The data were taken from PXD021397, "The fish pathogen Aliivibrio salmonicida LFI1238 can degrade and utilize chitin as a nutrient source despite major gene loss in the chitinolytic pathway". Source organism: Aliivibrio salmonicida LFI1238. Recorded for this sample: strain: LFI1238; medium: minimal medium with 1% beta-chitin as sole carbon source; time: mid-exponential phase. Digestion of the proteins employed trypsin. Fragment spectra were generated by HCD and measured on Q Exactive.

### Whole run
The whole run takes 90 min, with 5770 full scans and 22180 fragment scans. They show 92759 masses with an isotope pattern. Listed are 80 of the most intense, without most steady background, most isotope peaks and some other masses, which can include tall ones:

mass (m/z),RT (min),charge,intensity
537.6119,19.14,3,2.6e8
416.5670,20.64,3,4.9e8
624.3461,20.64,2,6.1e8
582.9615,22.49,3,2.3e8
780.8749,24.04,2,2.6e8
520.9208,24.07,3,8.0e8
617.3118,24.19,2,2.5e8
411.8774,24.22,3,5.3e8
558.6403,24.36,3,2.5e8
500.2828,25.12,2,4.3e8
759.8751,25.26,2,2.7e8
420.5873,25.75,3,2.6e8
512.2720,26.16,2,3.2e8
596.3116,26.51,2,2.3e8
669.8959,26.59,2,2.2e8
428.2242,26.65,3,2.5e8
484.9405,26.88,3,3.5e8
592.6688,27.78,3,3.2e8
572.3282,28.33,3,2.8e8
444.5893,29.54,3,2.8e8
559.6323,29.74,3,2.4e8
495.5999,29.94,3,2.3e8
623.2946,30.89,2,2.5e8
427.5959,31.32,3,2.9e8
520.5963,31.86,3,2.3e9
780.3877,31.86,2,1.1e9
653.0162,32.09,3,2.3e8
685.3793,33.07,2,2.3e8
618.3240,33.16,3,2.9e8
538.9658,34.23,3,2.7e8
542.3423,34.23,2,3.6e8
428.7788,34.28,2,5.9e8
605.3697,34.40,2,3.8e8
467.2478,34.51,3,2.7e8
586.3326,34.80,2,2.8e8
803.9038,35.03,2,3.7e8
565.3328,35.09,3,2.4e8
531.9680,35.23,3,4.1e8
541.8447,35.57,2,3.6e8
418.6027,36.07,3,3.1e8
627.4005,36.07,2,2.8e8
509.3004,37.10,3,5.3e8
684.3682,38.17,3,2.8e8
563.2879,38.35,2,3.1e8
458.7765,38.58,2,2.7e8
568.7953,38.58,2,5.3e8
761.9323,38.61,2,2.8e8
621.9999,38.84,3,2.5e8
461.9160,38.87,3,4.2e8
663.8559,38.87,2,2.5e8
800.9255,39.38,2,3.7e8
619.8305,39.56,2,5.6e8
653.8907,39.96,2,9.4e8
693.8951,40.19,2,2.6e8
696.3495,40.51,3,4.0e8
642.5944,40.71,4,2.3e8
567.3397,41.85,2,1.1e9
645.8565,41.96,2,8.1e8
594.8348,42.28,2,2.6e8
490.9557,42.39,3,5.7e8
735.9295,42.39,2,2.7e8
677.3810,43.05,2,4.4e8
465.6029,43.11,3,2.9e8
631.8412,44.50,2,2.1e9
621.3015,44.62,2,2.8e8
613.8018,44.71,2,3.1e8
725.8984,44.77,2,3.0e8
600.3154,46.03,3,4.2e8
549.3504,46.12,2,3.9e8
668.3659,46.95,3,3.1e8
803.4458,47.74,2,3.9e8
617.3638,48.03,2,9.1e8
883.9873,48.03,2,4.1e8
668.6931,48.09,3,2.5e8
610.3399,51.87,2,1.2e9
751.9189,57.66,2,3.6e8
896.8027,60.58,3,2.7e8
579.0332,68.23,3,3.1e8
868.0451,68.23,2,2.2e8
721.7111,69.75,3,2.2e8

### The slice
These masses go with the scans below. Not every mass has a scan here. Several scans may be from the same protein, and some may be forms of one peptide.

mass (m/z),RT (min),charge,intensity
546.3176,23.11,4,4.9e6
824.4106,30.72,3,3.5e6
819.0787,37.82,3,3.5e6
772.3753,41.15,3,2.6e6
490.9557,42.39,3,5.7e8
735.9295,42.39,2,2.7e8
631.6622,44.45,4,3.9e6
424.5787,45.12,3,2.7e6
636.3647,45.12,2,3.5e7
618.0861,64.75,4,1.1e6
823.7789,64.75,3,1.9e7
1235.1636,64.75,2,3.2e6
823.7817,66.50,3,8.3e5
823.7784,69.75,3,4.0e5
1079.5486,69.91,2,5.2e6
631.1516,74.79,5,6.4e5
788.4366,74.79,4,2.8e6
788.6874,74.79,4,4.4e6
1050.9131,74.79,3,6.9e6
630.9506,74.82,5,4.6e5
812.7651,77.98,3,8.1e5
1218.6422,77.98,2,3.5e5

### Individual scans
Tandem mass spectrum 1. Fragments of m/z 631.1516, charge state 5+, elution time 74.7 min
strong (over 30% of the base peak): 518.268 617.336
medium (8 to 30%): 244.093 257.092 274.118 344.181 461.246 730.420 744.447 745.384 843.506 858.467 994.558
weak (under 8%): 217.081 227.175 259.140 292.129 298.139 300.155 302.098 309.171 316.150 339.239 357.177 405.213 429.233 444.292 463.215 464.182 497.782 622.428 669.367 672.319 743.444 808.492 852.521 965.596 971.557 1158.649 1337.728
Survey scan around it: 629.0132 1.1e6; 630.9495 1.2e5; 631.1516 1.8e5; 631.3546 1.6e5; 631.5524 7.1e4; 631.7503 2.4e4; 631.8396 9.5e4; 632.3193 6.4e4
Possible peptides: {"TLEPLKVALADADLSVNEITDVILVGGQTR isolated at M+1": "85%"}
Protein: Chaperone protein DnaK (dnaK, B6EKA1)
Peak labels:
- int. TD, 217.081
- int. IL, 227.175
- int. NE, 244.093
- y2-NH3, 259.140
- int. DLS-H2O, 298.139
- int. LAD, 300.155
- int. DAD, 302.098
- y6^2, 309.171
- int. DLS, 316.150
- int. PLK, 339.239
- b3, 344.181
- int. NEI, 357.177
- int. ITDV, 429.233
- y4, 461.246
- y5, 518.268
- y6, 617.336
- int. PLKVAL, 622.428
- b13^2, 669.367
- y7, 730.420
- y8, 843.506
- b8, 852.521
- b9, 965.596
- y11, 1158.649
- b13, 1337.728

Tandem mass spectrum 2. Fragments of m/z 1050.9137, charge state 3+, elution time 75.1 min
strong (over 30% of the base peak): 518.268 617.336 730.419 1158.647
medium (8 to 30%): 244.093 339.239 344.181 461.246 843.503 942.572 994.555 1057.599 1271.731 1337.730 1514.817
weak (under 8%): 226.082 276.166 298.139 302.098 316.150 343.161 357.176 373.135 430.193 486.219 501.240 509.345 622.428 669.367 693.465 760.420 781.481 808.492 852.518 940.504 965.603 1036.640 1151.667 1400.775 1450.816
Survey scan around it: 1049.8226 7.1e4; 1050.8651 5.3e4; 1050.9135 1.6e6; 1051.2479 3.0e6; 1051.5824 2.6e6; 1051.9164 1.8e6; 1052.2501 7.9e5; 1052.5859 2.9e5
Possible peptides: {"TLEPLKVALADADLSVNEITDVILVGGQTR": "99%"}
Protein: Chaperone protein DnaK (dnaK, B6EKA1)
Peak labels:
- int. NE-H2O, 226.082
- int. NE, 244.093
- y2, 276.166
- int. DLS-H2O, 298.139
- int. DAD, 302.098
- int. DLS, 316.150
- int. PLK, 339.239
- int. VNE, 343.161
- b3, 344.181
- int. NEI, 357.176
- int. ADAD, 373.135
- int. SVNE, 430.193
- y4, 461.246
- y5-NH3, 501.240
- int. PLKVA, 509.345
- y5, 518.268
- y6, 617.336
- int. PLKVAL, 622.428
- b13^2, 669.367
- y7, 730.419
- b15-H2O^2, 760.420
- b7, 781.481
- y8, 843.503
- b8, 852.518
- b18^2, 940.504
- y9, 942.572
- b9, 965.603
- b10, 1036.640
- y10, 1057.599
- b11, 1151.667
- y11, 1158.647
- y12, 1271.731
- b13, 1337.730
- y13, 1400.775
- b14, 1450.816
- y14, 1514.817

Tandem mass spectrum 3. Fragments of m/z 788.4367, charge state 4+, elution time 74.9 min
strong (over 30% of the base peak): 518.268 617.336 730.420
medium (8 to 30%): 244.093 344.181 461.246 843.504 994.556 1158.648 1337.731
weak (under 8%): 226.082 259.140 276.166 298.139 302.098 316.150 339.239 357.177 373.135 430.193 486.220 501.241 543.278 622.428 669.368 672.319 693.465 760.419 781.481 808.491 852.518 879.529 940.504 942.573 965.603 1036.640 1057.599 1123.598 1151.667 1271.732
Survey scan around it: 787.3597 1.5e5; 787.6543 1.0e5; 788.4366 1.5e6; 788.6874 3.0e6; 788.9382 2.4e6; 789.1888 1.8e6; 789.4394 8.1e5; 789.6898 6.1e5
The same neutral mass as scan 2, at another charge and at about the same time. Shared peaks include that scan's y5, y6, y7, y8, y9, y10, y11 and y12.
Possible peptides: {"TLEPLKVALADADLSVNEITDVILVGGQTR": "99%"}
Protein: Chaperone protein DnaK (dnaK, B6EKA1)
Peak labels:
- int. NE-H2O, 226.082
- int. NE, 244.093
- y2-NH3, 259.140
- y2, 276.166
- int. DLS-H2O, 298.139
- int. DAD, 302.098
- int. DLS, 316.150
- int. PLK, 339.239
- b3, 344.181
- int. NEI, 357.177
- int. ADAD, 373.135
- int. SVNE, 430.193
- y4, 461.246
- y5-NH3, 501.241
- y5, 518.268
- y6, 617.336
- int. PLKVAL, 622.428
- b13^2, 669.368
- y7, 730.420
- b15-H2O^2, 760.419
- b7, 781.481
- y8, 843.504
- b8, 852.518
- b18^2, 940.504
- y9, 942.573
- b9, 965.603
- b10, 1036.640
- y10, 1057.599
- b11, 1151.667
- y11, 1158.648
- y12, 1271.732
- b13, 1337.731

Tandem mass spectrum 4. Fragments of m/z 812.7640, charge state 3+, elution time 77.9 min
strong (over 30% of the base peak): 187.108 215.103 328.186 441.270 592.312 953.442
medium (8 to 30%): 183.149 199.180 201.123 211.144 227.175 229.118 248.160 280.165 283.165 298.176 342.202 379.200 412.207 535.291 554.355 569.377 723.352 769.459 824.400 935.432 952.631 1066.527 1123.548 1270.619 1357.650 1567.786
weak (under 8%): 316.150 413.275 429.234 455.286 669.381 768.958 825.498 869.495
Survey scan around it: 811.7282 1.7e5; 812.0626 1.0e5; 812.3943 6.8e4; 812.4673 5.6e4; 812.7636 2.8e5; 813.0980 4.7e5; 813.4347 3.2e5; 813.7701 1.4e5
Possible peptides: {"DVLLLDVTPLSFGIETMGGVMTK": "99%"}
Protein: Chaperone protein DnaK (dnaK, B6EKA1)
Peak labels:
- int. PL-CO, 183.149
- a2, 187.108
- int. LL-CO, 199.180
- int. VT, 201.123
- int. PL, 211.144
- b2, 215.103
- int. LL, 227.175
- int. LD, 229.118
- y2, 248.160
- int. VTP-H2O, 280.165
- int. VTP, 298.176
- int. DVT, 316.150
- b3, 328.186
- int. LLD, 342.202
- y3, 379.200
- a4, 413.275
- int. LDVT, 429.234
- b4, 441.270
- int. LLLD, 455.286
- y5, 535.291
- b5, 554.355
- y6, 592.312
- b6, 669.381
- y7, 723.352
- y8, 824.400
- b8, 869.495
- y9-H2O, 935.432
- y9, 953.442
- y10, 1066.527
- y11, 1123.548
- y12, 1270.619
- y13, 1357.650
- y15, 1567.786

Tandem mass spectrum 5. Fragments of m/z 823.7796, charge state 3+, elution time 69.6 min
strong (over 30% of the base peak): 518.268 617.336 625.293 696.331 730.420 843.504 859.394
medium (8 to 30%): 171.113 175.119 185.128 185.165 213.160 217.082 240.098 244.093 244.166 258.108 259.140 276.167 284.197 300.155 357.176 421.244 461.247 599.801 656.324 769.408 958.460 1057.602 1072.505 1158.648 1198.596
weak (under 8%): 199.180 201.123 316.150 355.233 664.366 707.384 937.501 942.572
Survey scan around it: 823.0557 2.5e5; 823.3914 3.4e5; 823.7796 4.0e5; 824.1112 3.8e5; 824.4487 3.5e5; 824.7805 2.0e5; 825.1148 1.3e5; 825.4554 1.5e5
Relative to scan 3, the neutral mass is about 681.40 Da lighter. Shared peaks include scan 3's y4, y5, y6, y7, y8, y9, y10 and y11. Moved by the same mass: scan 3's b8 to 171.113 (b2 here), b9 to 284.197 (b3 here), b10 to 355.233 (b4 here), b13 to 656.324 (b7 here).
Possible peptides: {"VALADADLSVNEITDVILVGGQTR": "99%"}
Protein: Chaperone protein DnaK (dnaK, B6EKA1)
Peak labels:
- b2, 171.113
- y1, 175.119
- int. AL, 185.128
- int. VI-CO, 185.165
- int. LS, 201.123
- int. VI, 213.160
- int. TD, 217.082
- int. NE, 244.093
- int. ADA, 258.108
- y2-NH3, 259.140
- y2, 276.167
- b3, 284.197
- int. LAD, 300.155
- int. DLS, 316.150
- b4, 355.233
- int. NEI, 357.176
- y4, 461.247
- y5, 518.268
- y6, 617.336
- b7, 656.324
- y7, 730.420
- b8, 769.408
- y8, 843.504
- b10-H2O, 937.501
- y9, 942.572
- y10, 1057.602
- y11, 1158.648
- b12, 1198.596

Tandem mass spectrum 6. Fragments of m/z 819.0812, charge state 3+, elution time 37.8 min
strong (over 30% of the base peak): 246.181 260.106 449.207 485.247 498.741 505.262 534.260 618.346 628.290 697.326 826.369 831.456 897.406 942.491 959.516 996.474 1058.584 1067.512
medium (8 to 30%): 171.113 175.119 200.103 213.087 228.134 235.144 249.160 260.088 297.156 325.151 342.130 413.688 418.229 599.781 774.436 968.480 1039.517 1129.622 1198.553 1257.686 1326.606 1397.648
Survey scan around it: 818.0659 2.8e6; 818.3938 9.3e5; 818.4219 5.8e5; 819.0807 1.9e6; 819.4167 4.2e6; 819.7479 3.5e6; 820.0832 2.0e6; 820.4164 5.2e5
Possible peptides: {"RDVNPDEAVAMGAAVQGGVLSGDVK": "99%"}
Protein: Chaperone protein DnaK (dnaK, B6EKA1)
Peak labels:
- int. AV, 171.113
- int. GAA, 200.103
- int. PD, 213.087
- int. VQ, 228.134
- y2, 246.181
- int. SGD, 260.088
- int. AMG, 260.106
- int. PDE, 342.130
- b7^2, 413.688
- y4, 418.229
- b8^2, 449.207
- b4, 485.247
- b9^2, 498.741
- y5, 505.262
- b10^2, 534.260
- b11^2, 599.781
- y6, 618.346
- b12^2, 628.290
- b6, 697.326
- y8, 774.436
- b7, 826.369
- y9, 831.456
- b8, 897.406
- y10-NH3, 942.491
- y10, 959.516
- a9, 968.480
- b9, 996.474
- a10, 1039.517
- y11, 1058.584
- b10, 1067.512
- y12, 1129.622
- b11, 1198.553
- y14, 1257.686
- b13, 1326.606
- b14, 1397.648

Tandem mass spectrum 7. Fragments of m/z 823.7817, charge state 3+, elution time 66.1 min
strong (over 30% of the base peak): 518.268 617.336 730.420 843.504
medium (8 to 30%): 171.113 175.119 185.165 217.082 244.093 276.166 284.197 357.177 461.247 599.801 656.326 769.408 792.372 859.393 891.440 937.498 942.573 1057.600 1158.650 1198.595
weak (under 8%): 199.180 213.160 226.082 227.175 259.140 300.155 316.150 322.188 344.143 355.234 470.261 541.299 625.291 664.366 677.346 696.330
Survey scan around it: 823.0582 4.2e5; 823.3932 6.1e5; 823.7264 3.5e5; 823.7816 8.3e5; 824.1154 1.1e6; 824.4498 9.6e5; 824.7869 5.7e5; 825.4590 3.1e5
Same precursor as scan 5, but 3 min earlier. The peaks in common include scan 5's y4, y5, y6, y7, y8, y9, y10 and y11.
Possible peptides: {"VALADADLSVNEITDVILVGGQTR": "99%"}
Protein: Chaperone protein DnaK (dnaK, B6EKA1)
Peak labels:
- b2, 171.113
- y1, 175.119
- int. VI-CO, 185.165
- int. IL-CO, 199.180
- int. VI, 213.160
- int. TD, 217.082
- int. NE-H2O, 226.082
- int. IL, 227.175
- int. NE, 244.093
- y2-NH3, 259.140
- y2, 276.166
- b3, 284.197
- int. LAD, 300.155
- int. DLS, 316.150
- b4, 355.234
- int. NEI, 357.177
- y4, 461.247
- b5, 470.261
- y5, 518.268
- b6, 541.299
- y6, 617.336
- b7, 656.326
- y7, 730.420
- b8, 769.408
- y8, 843.504
- b10-H2O, 937.498
- y9, 942.573
- y10, 1057.600
- y11, 1158.650
- b12, 1198.595

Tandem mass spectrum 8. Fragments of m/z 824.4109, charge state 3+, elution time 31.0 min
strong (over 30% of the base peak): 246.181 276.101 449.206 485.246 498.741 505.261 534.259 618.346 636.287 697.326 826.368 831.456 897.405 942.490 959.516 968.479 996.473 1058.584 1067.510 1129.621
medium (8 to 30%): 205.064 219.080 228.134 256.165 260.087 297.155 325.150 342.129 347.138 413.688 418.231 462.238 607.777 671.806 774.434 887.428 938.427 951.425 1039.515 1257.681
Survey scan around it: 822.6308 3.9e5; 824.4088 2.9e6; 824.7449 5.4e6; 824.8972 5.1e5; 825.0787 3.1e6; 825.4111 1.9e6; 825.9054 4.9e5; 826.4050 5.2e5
Relative to scan 6, this peptide measures about 15.99 Da heavier. Shared peaks include that scan's y5, y6, y8, y9, y10, y11, y12 and y14. Shifted by that mass, divided by the ion's charge: scan 6's b11^2 to 607.777, b12^2 to 636.287.
Possible peptides: {"RDVNPDEAVAM[+15.9949]GAAVQGGVLSGDVK": "99%"}
Protein: Chaperone protein DnaK (dnaK, B6EKA1)
Peak labels:
- int. M[+15.9949]G, 205.064
- int. AM[+15.9949], 219.080
- int. VQ, 228.134
- y2, 246.181
- int. SGD, 260.087
- int. AM[+15.9949]G, 276.101
- int. PDE, 342.129
- int. AM[+15.9949]GA, 347.138
- b7^2, 413.688
- y4, 418.231
- b8^2, 449.206
- b4, 485.246
- b9^2, 498.741
- y5, 505.261
- b10^2, 534.259
- b11^2, 607.777
- y6, 618.346
- b12^2, 636.287
- b13^2, 671.806
- b6, 697.326
- y8, 774.434
- b7, 826.368
- y9, 831.456
- b8, 897.405
- y10-NH3, 942.490
- y10, 959.516
- a9, 968.479
- b9, 996.473
- a10, 1039.515
- y11, 1058.584
- b10, 1067.510
- y12, 1129.621
- y14, 1257.681

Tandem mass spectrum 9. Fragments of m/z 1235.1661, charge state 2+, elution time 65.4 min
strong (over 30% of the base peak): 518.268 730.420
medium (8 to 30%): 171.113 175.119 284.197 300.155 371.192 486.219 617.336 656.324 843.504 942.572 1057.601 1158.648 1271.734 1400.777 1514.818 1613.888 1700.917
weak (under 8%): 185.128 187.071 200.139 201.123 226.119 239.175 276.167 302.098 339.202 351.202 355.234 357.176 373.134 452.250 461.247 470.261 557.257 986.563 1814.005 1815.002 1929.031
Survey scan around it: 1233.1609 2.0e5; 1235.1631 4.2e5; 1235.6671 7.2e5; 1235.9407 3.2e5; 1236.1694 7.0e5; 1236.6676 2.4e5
The same neutral mass as scan 5, at another charge, but 4 min earlier. Shared peaks include that scan's y4, y5, y6, y7, y8, y9, y10 and y11.
Possible peptides: {"VALADADLSVNEITDVILVGGQTR": "99%"}
Protein: Chaperone protein DnaK (dnaK, B6EKA1)
Peak labels:
- b2, 171.113
- y1, 175.119
- int. AL, 185.128
- int. AD, 187.071
- int. LS, 201.123
- y2, 276.167
- b3, 284.197
- int. LAD, 300.155
- int. DAD, 302.098
- b4, 355.234
- int. NEI, 357.176
- int. ALAD, 371.192
- int. ADAD, 373.134
- b5-H2O, 452.250
- y4, 461.247
- b5, 470.261
- y5, 518.268
- y6, 617.336
- b7, 656.324
- y7, 730.420
- y8, 843.504
- y9, 942.572
- y10, 1057.601
- y11, 1158.648
- y12, 1271.734
- y13, 1400.777
- y14, 1514.818
- y15, 1613.888
- y16, 1700.917
- y17, 1814.005
- y17 M+1, 1815.002
- y18, 1929.031

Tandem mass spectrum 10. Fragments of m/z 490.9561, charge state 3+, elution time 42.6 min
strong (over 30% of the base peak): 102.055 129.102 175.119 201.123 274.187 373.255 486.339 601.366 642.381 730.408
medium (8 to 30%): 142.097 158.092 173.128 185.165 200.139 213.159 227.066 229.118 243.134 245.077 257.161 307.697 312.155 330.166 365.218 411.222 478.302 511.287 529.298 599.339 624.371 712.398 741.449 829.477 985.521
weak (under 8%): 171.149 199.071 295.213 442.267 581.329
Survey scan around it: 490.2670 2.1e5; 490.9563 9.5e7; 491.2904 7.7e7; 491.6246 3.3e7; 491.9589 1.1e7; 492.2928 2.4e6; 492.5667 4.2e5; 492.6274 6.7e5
Possible peptides: {"AKLESLVEDLVVR": "98%"}
Protein: Chaperone protein DnaK (dnaK, B6EKA1)
Peak labels:
- immonium E, 102.055
- y1-NH3, 158.092
- int. SL-CO, 173.128
- y1, 175.119
- int. LV-CO, 185.165
- b2, 200.139
- int. SL, 201.123
- int. LV, 213.159
- int. ED-H2O, 227.066
- int. VE, 229.118
- int. LE, 243.134
- int. ED, 245.077
- y2-NH3, 257.161
- y2, 274.187
- b3-H2O, 295.213
- int. LES-H2O, 312.155
- int. LES, 330.166
- y3, 373.255
- b4, 442.267
- y4, 486.339
- b5-H2O, 511.287
- b5, 529.298
- b11^2, 599.339
- y5, 601.366
- b6-H2O, 624.371
- b6, 642.381
- y6-H2O, 712.398
- y6, 730.408
- b7, 741.449
- y7, 829.477
- b9, 985.521

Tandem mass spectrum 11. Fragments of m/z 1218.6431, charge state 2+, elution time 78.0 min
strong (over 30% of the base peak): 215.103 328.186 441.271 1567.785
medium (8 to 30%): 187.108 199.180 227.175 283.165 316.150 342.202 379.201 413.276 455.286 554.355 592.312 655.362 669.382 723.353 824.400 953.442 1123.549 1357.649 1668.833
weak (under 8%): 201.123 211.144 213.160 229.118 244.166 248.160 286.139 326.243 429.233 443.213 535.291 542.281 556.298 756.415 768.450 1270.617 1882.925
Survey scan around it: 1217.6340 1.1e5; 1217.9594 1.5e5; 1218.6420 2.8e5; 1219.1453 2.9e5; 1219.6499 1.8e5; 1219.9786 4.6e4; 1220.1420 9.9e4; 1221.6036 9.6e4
The same neutral mass as scan 4, at another charge and at about the same time. The peaks in common include scan 4's y6, y7, y8, y9, y11, y12, y13 and y15.
Possible peptides: {"DVLLLDVTPLSFGIETMGGVMTK": "99%"}
Protein: Chaperone protein DnaK (dnaK, B6EKA1)
Peak labels:
- a2, 187.108
- int. LL-CO, 199.180
- int. VT, 201.123
- int. PL, 211.144
- int. VL, 213.160
- b2, 215.103
- int. LL, 227.175
- int. LD, 229.118
- y2, 248.160
- int. DVT, 316.150
- int. VLL, 326.243
- b3, 328.186
- int. LLD, 342.202
- y3, 379.201
- a4, 413.276
- int. LDVT, 429.233
- b4, 441.271
- int. LLLD, 455.286
- y5, 535.291
- b5, 554.355
- y6, 592.312
- b6, 669.382
- y7, 723.353
- b7, 768.450
- y8, 824.400
- y9, 953.442
- y11, 1123.549
- y12, 1270.617
- y13, 1357.649
- y15, 1567.785
- y16, 1668.833
- y18, 1882.925

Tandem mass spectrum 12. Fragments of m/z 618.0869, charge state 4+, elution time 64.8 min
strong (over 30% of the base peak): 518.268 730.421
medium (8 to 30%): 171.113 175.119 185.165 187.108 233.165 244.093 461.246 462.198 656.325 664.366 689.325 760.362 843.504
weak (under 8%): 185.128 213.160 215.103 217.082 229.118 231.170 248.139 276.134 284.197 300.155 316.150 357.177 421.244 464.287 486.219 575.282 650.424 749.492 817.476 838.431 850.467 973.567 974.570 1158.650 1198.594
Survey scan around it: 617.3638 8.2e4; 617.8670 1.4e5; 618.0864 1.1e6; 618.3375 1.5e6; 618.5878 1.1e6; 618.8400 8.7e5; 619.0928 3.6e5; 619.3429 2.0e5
The same neutral mass as scan 9, at another charge. Shared peaks include that scan's b3, b7, y1, y4, y5, y7, y8 and y11.
Possible peptides: {"VALADADLSVNEITDVILVGGQTR": "90%"}
Protein: Chaperone protein DnaK (dnaK, B6EKA1)
Peak labels:
- b2, 171.113
- y1, 175.119
- int. AL, 185.128
- int. VI-CO, 185.165
- int. SV, 187.108
- int. VI, 213.160
- int. DV, 215.103
- int. TD, 217.082
- int. DL, 229.118
- int. NE, 244.093
- b3, 284.197
- int. LAD, 300.155
- int. DLS, 316.150
- int. NEI, 357.177
- y4, 461.246
- y5, 518.268
- b7, 656.325
- y7, 730.421
- b9-H2O, 838.431
- y8, 843.504
- y11, 1158.650
- b12, 1198.594
Probable second peptide in the scan: QPLVLVVLATDEQSQSVAEGFLK (4+), giving y4 464.287, b6 650.424, y6 664.366, b7 749.492, y8 850.467

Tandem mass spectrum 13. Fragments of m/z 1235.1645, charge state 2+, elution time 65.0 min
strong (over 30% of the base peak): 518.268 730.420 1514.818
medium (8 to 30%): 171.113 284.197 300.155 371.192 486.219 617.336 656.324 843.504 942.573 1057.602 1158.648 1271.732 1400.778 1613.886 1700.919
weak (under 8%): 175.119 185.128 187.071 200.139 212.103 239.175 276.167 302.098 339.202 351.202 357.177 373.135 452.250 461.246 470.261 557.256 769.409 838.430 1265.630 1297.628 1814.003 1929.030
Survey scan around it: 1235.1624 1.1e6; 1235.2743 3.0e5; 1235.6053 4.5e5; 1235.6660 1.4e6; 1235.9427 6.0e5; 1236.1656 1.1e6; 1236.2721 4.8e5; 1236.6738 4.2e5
Same neutral mass as scan 5, in a different charge state, but 5 min earlier. Shared peaks include scan 5's y4, y5, y6, y7, y8, y9, y10 and y11.
Possible peptides: {"VALADADLSVNEITDVILVGGQTR": "99%"}
Protein: Chaperone protein DnaK (dnaK, B6EKA1)
Peak labels:
- b2, 171.113
- y1, 175.119
- int. AL, 185.128
- int. AD, 187.071
- y2, 276.167
- b3, 284.197
- int. LAD, 300.155
- int. DAD, 302.098
- int. NEI, 357.177
- int. ALAD, 371.192
- int. ADAD, 373.135
- b5-H2O, 452.250
- y4, 461.246
- b5, 470.261
- y5, 518.268
- y6, 617.336
- b7, 656.324
- y7, 730.420
- b8, 769.409
- b9-H2O, 838.430
- y8, 843.504
- y9, 942.573
- y10, 1057.602
- y11, 1158.648
- y12, 1271.732
- y13, 1400.778
- y14, 1514.818
- y15, 1613.886
- y16, 1700.919
- y17, 1814.003
- y18, 1929.030

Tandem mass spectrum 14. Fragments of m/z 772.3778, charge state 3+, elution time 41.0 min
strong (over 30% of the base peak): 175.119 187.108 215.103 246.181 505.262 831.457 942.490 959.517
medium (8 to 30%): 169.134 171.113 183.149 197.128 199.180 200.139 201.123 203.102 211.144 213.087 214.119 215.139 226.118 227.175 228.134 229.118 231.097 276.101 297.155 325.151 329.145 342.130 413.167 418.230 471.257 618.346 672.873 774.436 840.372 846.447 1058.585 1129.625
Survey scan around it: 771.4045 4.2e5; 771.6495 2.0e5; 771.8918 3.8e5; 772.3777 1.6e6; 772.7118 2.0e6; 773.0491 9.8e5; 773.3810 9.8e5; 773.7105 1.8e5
Compared with scan 8, the neutral mass is about 156.10 Da lighter. Shared peaks include scan 8's y4, y5, y6, y8, y9, y10, y11 and y12. Shifted by that mass: that scan's b4 to 329.145 (b3 here), b9 to 840.372 (b8 here).
Possible peptides: {"DVNPDEAVAM[+15.9949]GAAVQGGVLSGDVK": "99%"}
Protein: Chaperone protein DnaK (dnaK, B6EKA1)
Peak labels:
- int. AV, 171.113
- a2, 187.108
- int. VQ-CO, 200.139
- int. LS, 201.123
- int. PD, 213.087
- int. VN, 214.119
- b2, 215.103
- int. VQ, 228.134
- y2, 246.181
- int. AM[+15.9949]G, 276.101
- b3, 329.145
- int. PDE, 342.130
- int. PDEA, 413.167
- y4, 418.230
- y10-H2O^2, 471.257
- y5, 505.262
- y6, 618.346
- y8, 774.436
- y9, 831.457
- b8, 840.372
- y10-NH3, 942.490
- y10, 959.517
- y11, 1058.585
- y12, 1129.625

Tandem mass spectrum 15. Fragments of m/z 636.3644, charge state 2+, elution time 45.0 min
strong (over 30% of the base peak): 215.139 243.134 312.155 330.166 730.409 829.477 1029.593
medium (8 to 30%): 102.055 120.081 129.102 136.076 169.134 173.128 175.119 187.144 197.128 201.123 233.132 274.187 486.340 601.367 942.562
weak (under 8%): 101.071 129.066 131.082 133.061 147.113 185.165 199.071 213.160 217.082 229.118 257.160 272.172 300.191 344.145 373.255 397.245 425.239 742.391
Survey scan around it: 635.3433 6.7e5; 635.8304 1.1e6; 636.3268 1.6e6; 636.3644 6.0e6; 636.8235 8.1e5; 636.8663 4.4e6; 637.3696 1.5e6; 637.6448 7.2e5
Against scan 10, this peptide measures about 199.13 Da lighter. The peaks in common include that scan's y1, y2, y3, y4, y5, y6 and y7. Shifted by that mass: scan 10's b4 to 243.134 (b2 here), b5 to 330.166 (b3 here).
Possible peptides: {"LESLVEDLVVR": "99%"}
Protein: Chaperone protein DnaK (dnaK, B6EKA1)
Peak labels:
- immonium E, 102.055
- int. SL-CO, 173.128
- y1, 175.119
- int. LV-CO, 185.165
- int. ES-H2O, 199.071
- int. SL, 201.123
- int. LV, 213.160
- a2, 215.139
- int. ES, 217.082
- int. VE, 229.118
- b2, 243.134
- y2-NH3, 257.160
- y2, 274.187
- int. SLV, 300.191
- b3-H2O, 312.155
- b3, 330.166
- int. VED, 344.145
- y3, 373.255
- b4-H2O, 425.239
- y4, 486.340
- y5, 601.367
- y6, 730.409
- y7, 829.477
- y8, 942.562
- y9, 1029.593

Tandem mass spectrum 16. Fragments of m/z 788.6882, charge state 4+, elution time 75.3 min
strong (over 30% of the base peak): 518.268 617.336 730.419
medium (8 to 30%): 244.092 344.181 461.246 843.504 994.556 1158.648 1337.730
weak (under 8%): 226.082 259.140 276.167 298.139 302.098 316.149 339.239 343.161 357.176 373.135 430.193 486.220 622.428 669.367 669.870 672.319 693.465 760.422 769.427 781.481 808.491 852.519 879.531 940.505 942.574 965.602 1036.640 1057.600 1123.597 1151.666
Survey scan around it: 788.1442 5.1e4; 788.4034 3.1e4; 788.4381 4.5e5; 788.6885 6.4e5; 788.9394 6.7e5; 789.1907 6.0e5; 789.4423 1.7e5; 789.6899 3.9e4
Possible peptides: {"TLEPLKVALADADLSVNEITDVILVGGQTR isolated at M+1": "99%"}
Protein: Chaperone protein DnaK (dnaK, B6EKA1)
Peak labels:
- int. NE-H2O, 226.082
- int. NE, 244.092
- y2-NH3, 259.140
- y2, 276.167
- int. DLS-H2O, 298.139
- int. DAD, 302.098
- int. DLS, 316.149
- int. PLK, 339.239
- int. VNE, 343.161
- b3, 344.181
- int. NEI, 357.176
- int. ADAD, 373.135
- int. SVNE, 430.193
- y4, 461.246
- y5, 518.268
- y6, 617.336
- int. PLKVAL, 622.428
- b13^2, 669.367
- b13^2 M+1, 669.870
- y7, 730.419
- b15-H2O^2, 760.422
- b15^2, 769.427
- b7, 781.481
- y8, 843.504
- b8, 852.519
- b18^2, 940.505
- y9, 942.574
- b9, 965.602
- b10, 1036.640
- y10, 1057.600
- b11, 1151.666
- y11, 1158.648
- b13, 1337.730

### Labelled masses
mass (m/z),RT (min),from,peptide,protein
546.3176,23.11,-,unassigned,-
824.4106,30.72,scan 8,RDVNPDEAVAM[+15.9949]GAAVQGGVLSGDVK,dnaK
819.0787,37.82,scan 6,RDVNPDEAVAMGAAVQGGVLSGDVK,dnaK
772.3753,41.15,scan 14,DVNPDEAVAM[+15.9949]GAAVQGGVLSGDVK,dnaK
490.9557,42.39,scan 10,AKLESLVEDLVVR,dnaK
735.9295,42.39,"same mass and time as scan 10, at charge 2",AKLESLVEDLVVR,dnaK
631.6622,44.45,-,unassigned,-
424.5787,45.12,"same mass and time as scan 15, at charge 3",LESLVEDLVVR,dnaK
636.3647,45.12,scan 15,LESLVEDLVVR,dnaK
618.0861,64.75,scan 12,VALADADLSVNEITDVILVGGQTR,dnaK
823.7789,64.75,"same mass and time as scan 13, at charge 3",VALADADLSVNEITDVILVGGQTR,dnaK
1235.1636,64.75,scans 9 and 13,VALADADLSVNEITDVILVGGQTR,dnaK
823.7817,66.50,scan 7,VALADADLSVNEITDVILVGGQTR,dnaK
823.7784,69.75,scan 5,VALADADLSVNEITDVILVGGQTR,dnaK
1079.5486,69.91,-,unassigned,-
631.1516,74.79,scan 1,TLEPLKVALADADLSVNEITDVILVGGQTR isolated at M+1,dnaK
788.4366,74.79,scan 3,TLEPLKVALADADLSVNEITDVILVGGQTR,dnaK
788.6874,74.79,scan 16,TLEPLKVALADADLSVNEITDVILVGGQTR isolated at M+1,dnaK
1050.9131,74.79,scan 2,TLEPLKVALADADLSVNEITDVILVGGQTR,dnaK
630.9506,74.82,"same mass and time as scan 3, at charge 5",TLEPLKVALADADLSVNEITDVILVGGQTR,dnaK
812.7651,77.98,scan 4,DVLLLDVTPLSFGIETMGGVMTK,dnaK
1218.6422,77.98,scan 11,DVLLLDVTPLSFGIETMGGVMTK,dnaK

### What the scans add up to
- Scans 1, 2, 3, 4, 5, 6, 7, 8, 9, 10, 11, 12, 13, 14, 15 and 16: 7 peptides of Chaperone protein DnaK (dnaK, B6EKA1). These scans cover residues 302-344 and 362-409 of its 633 residues.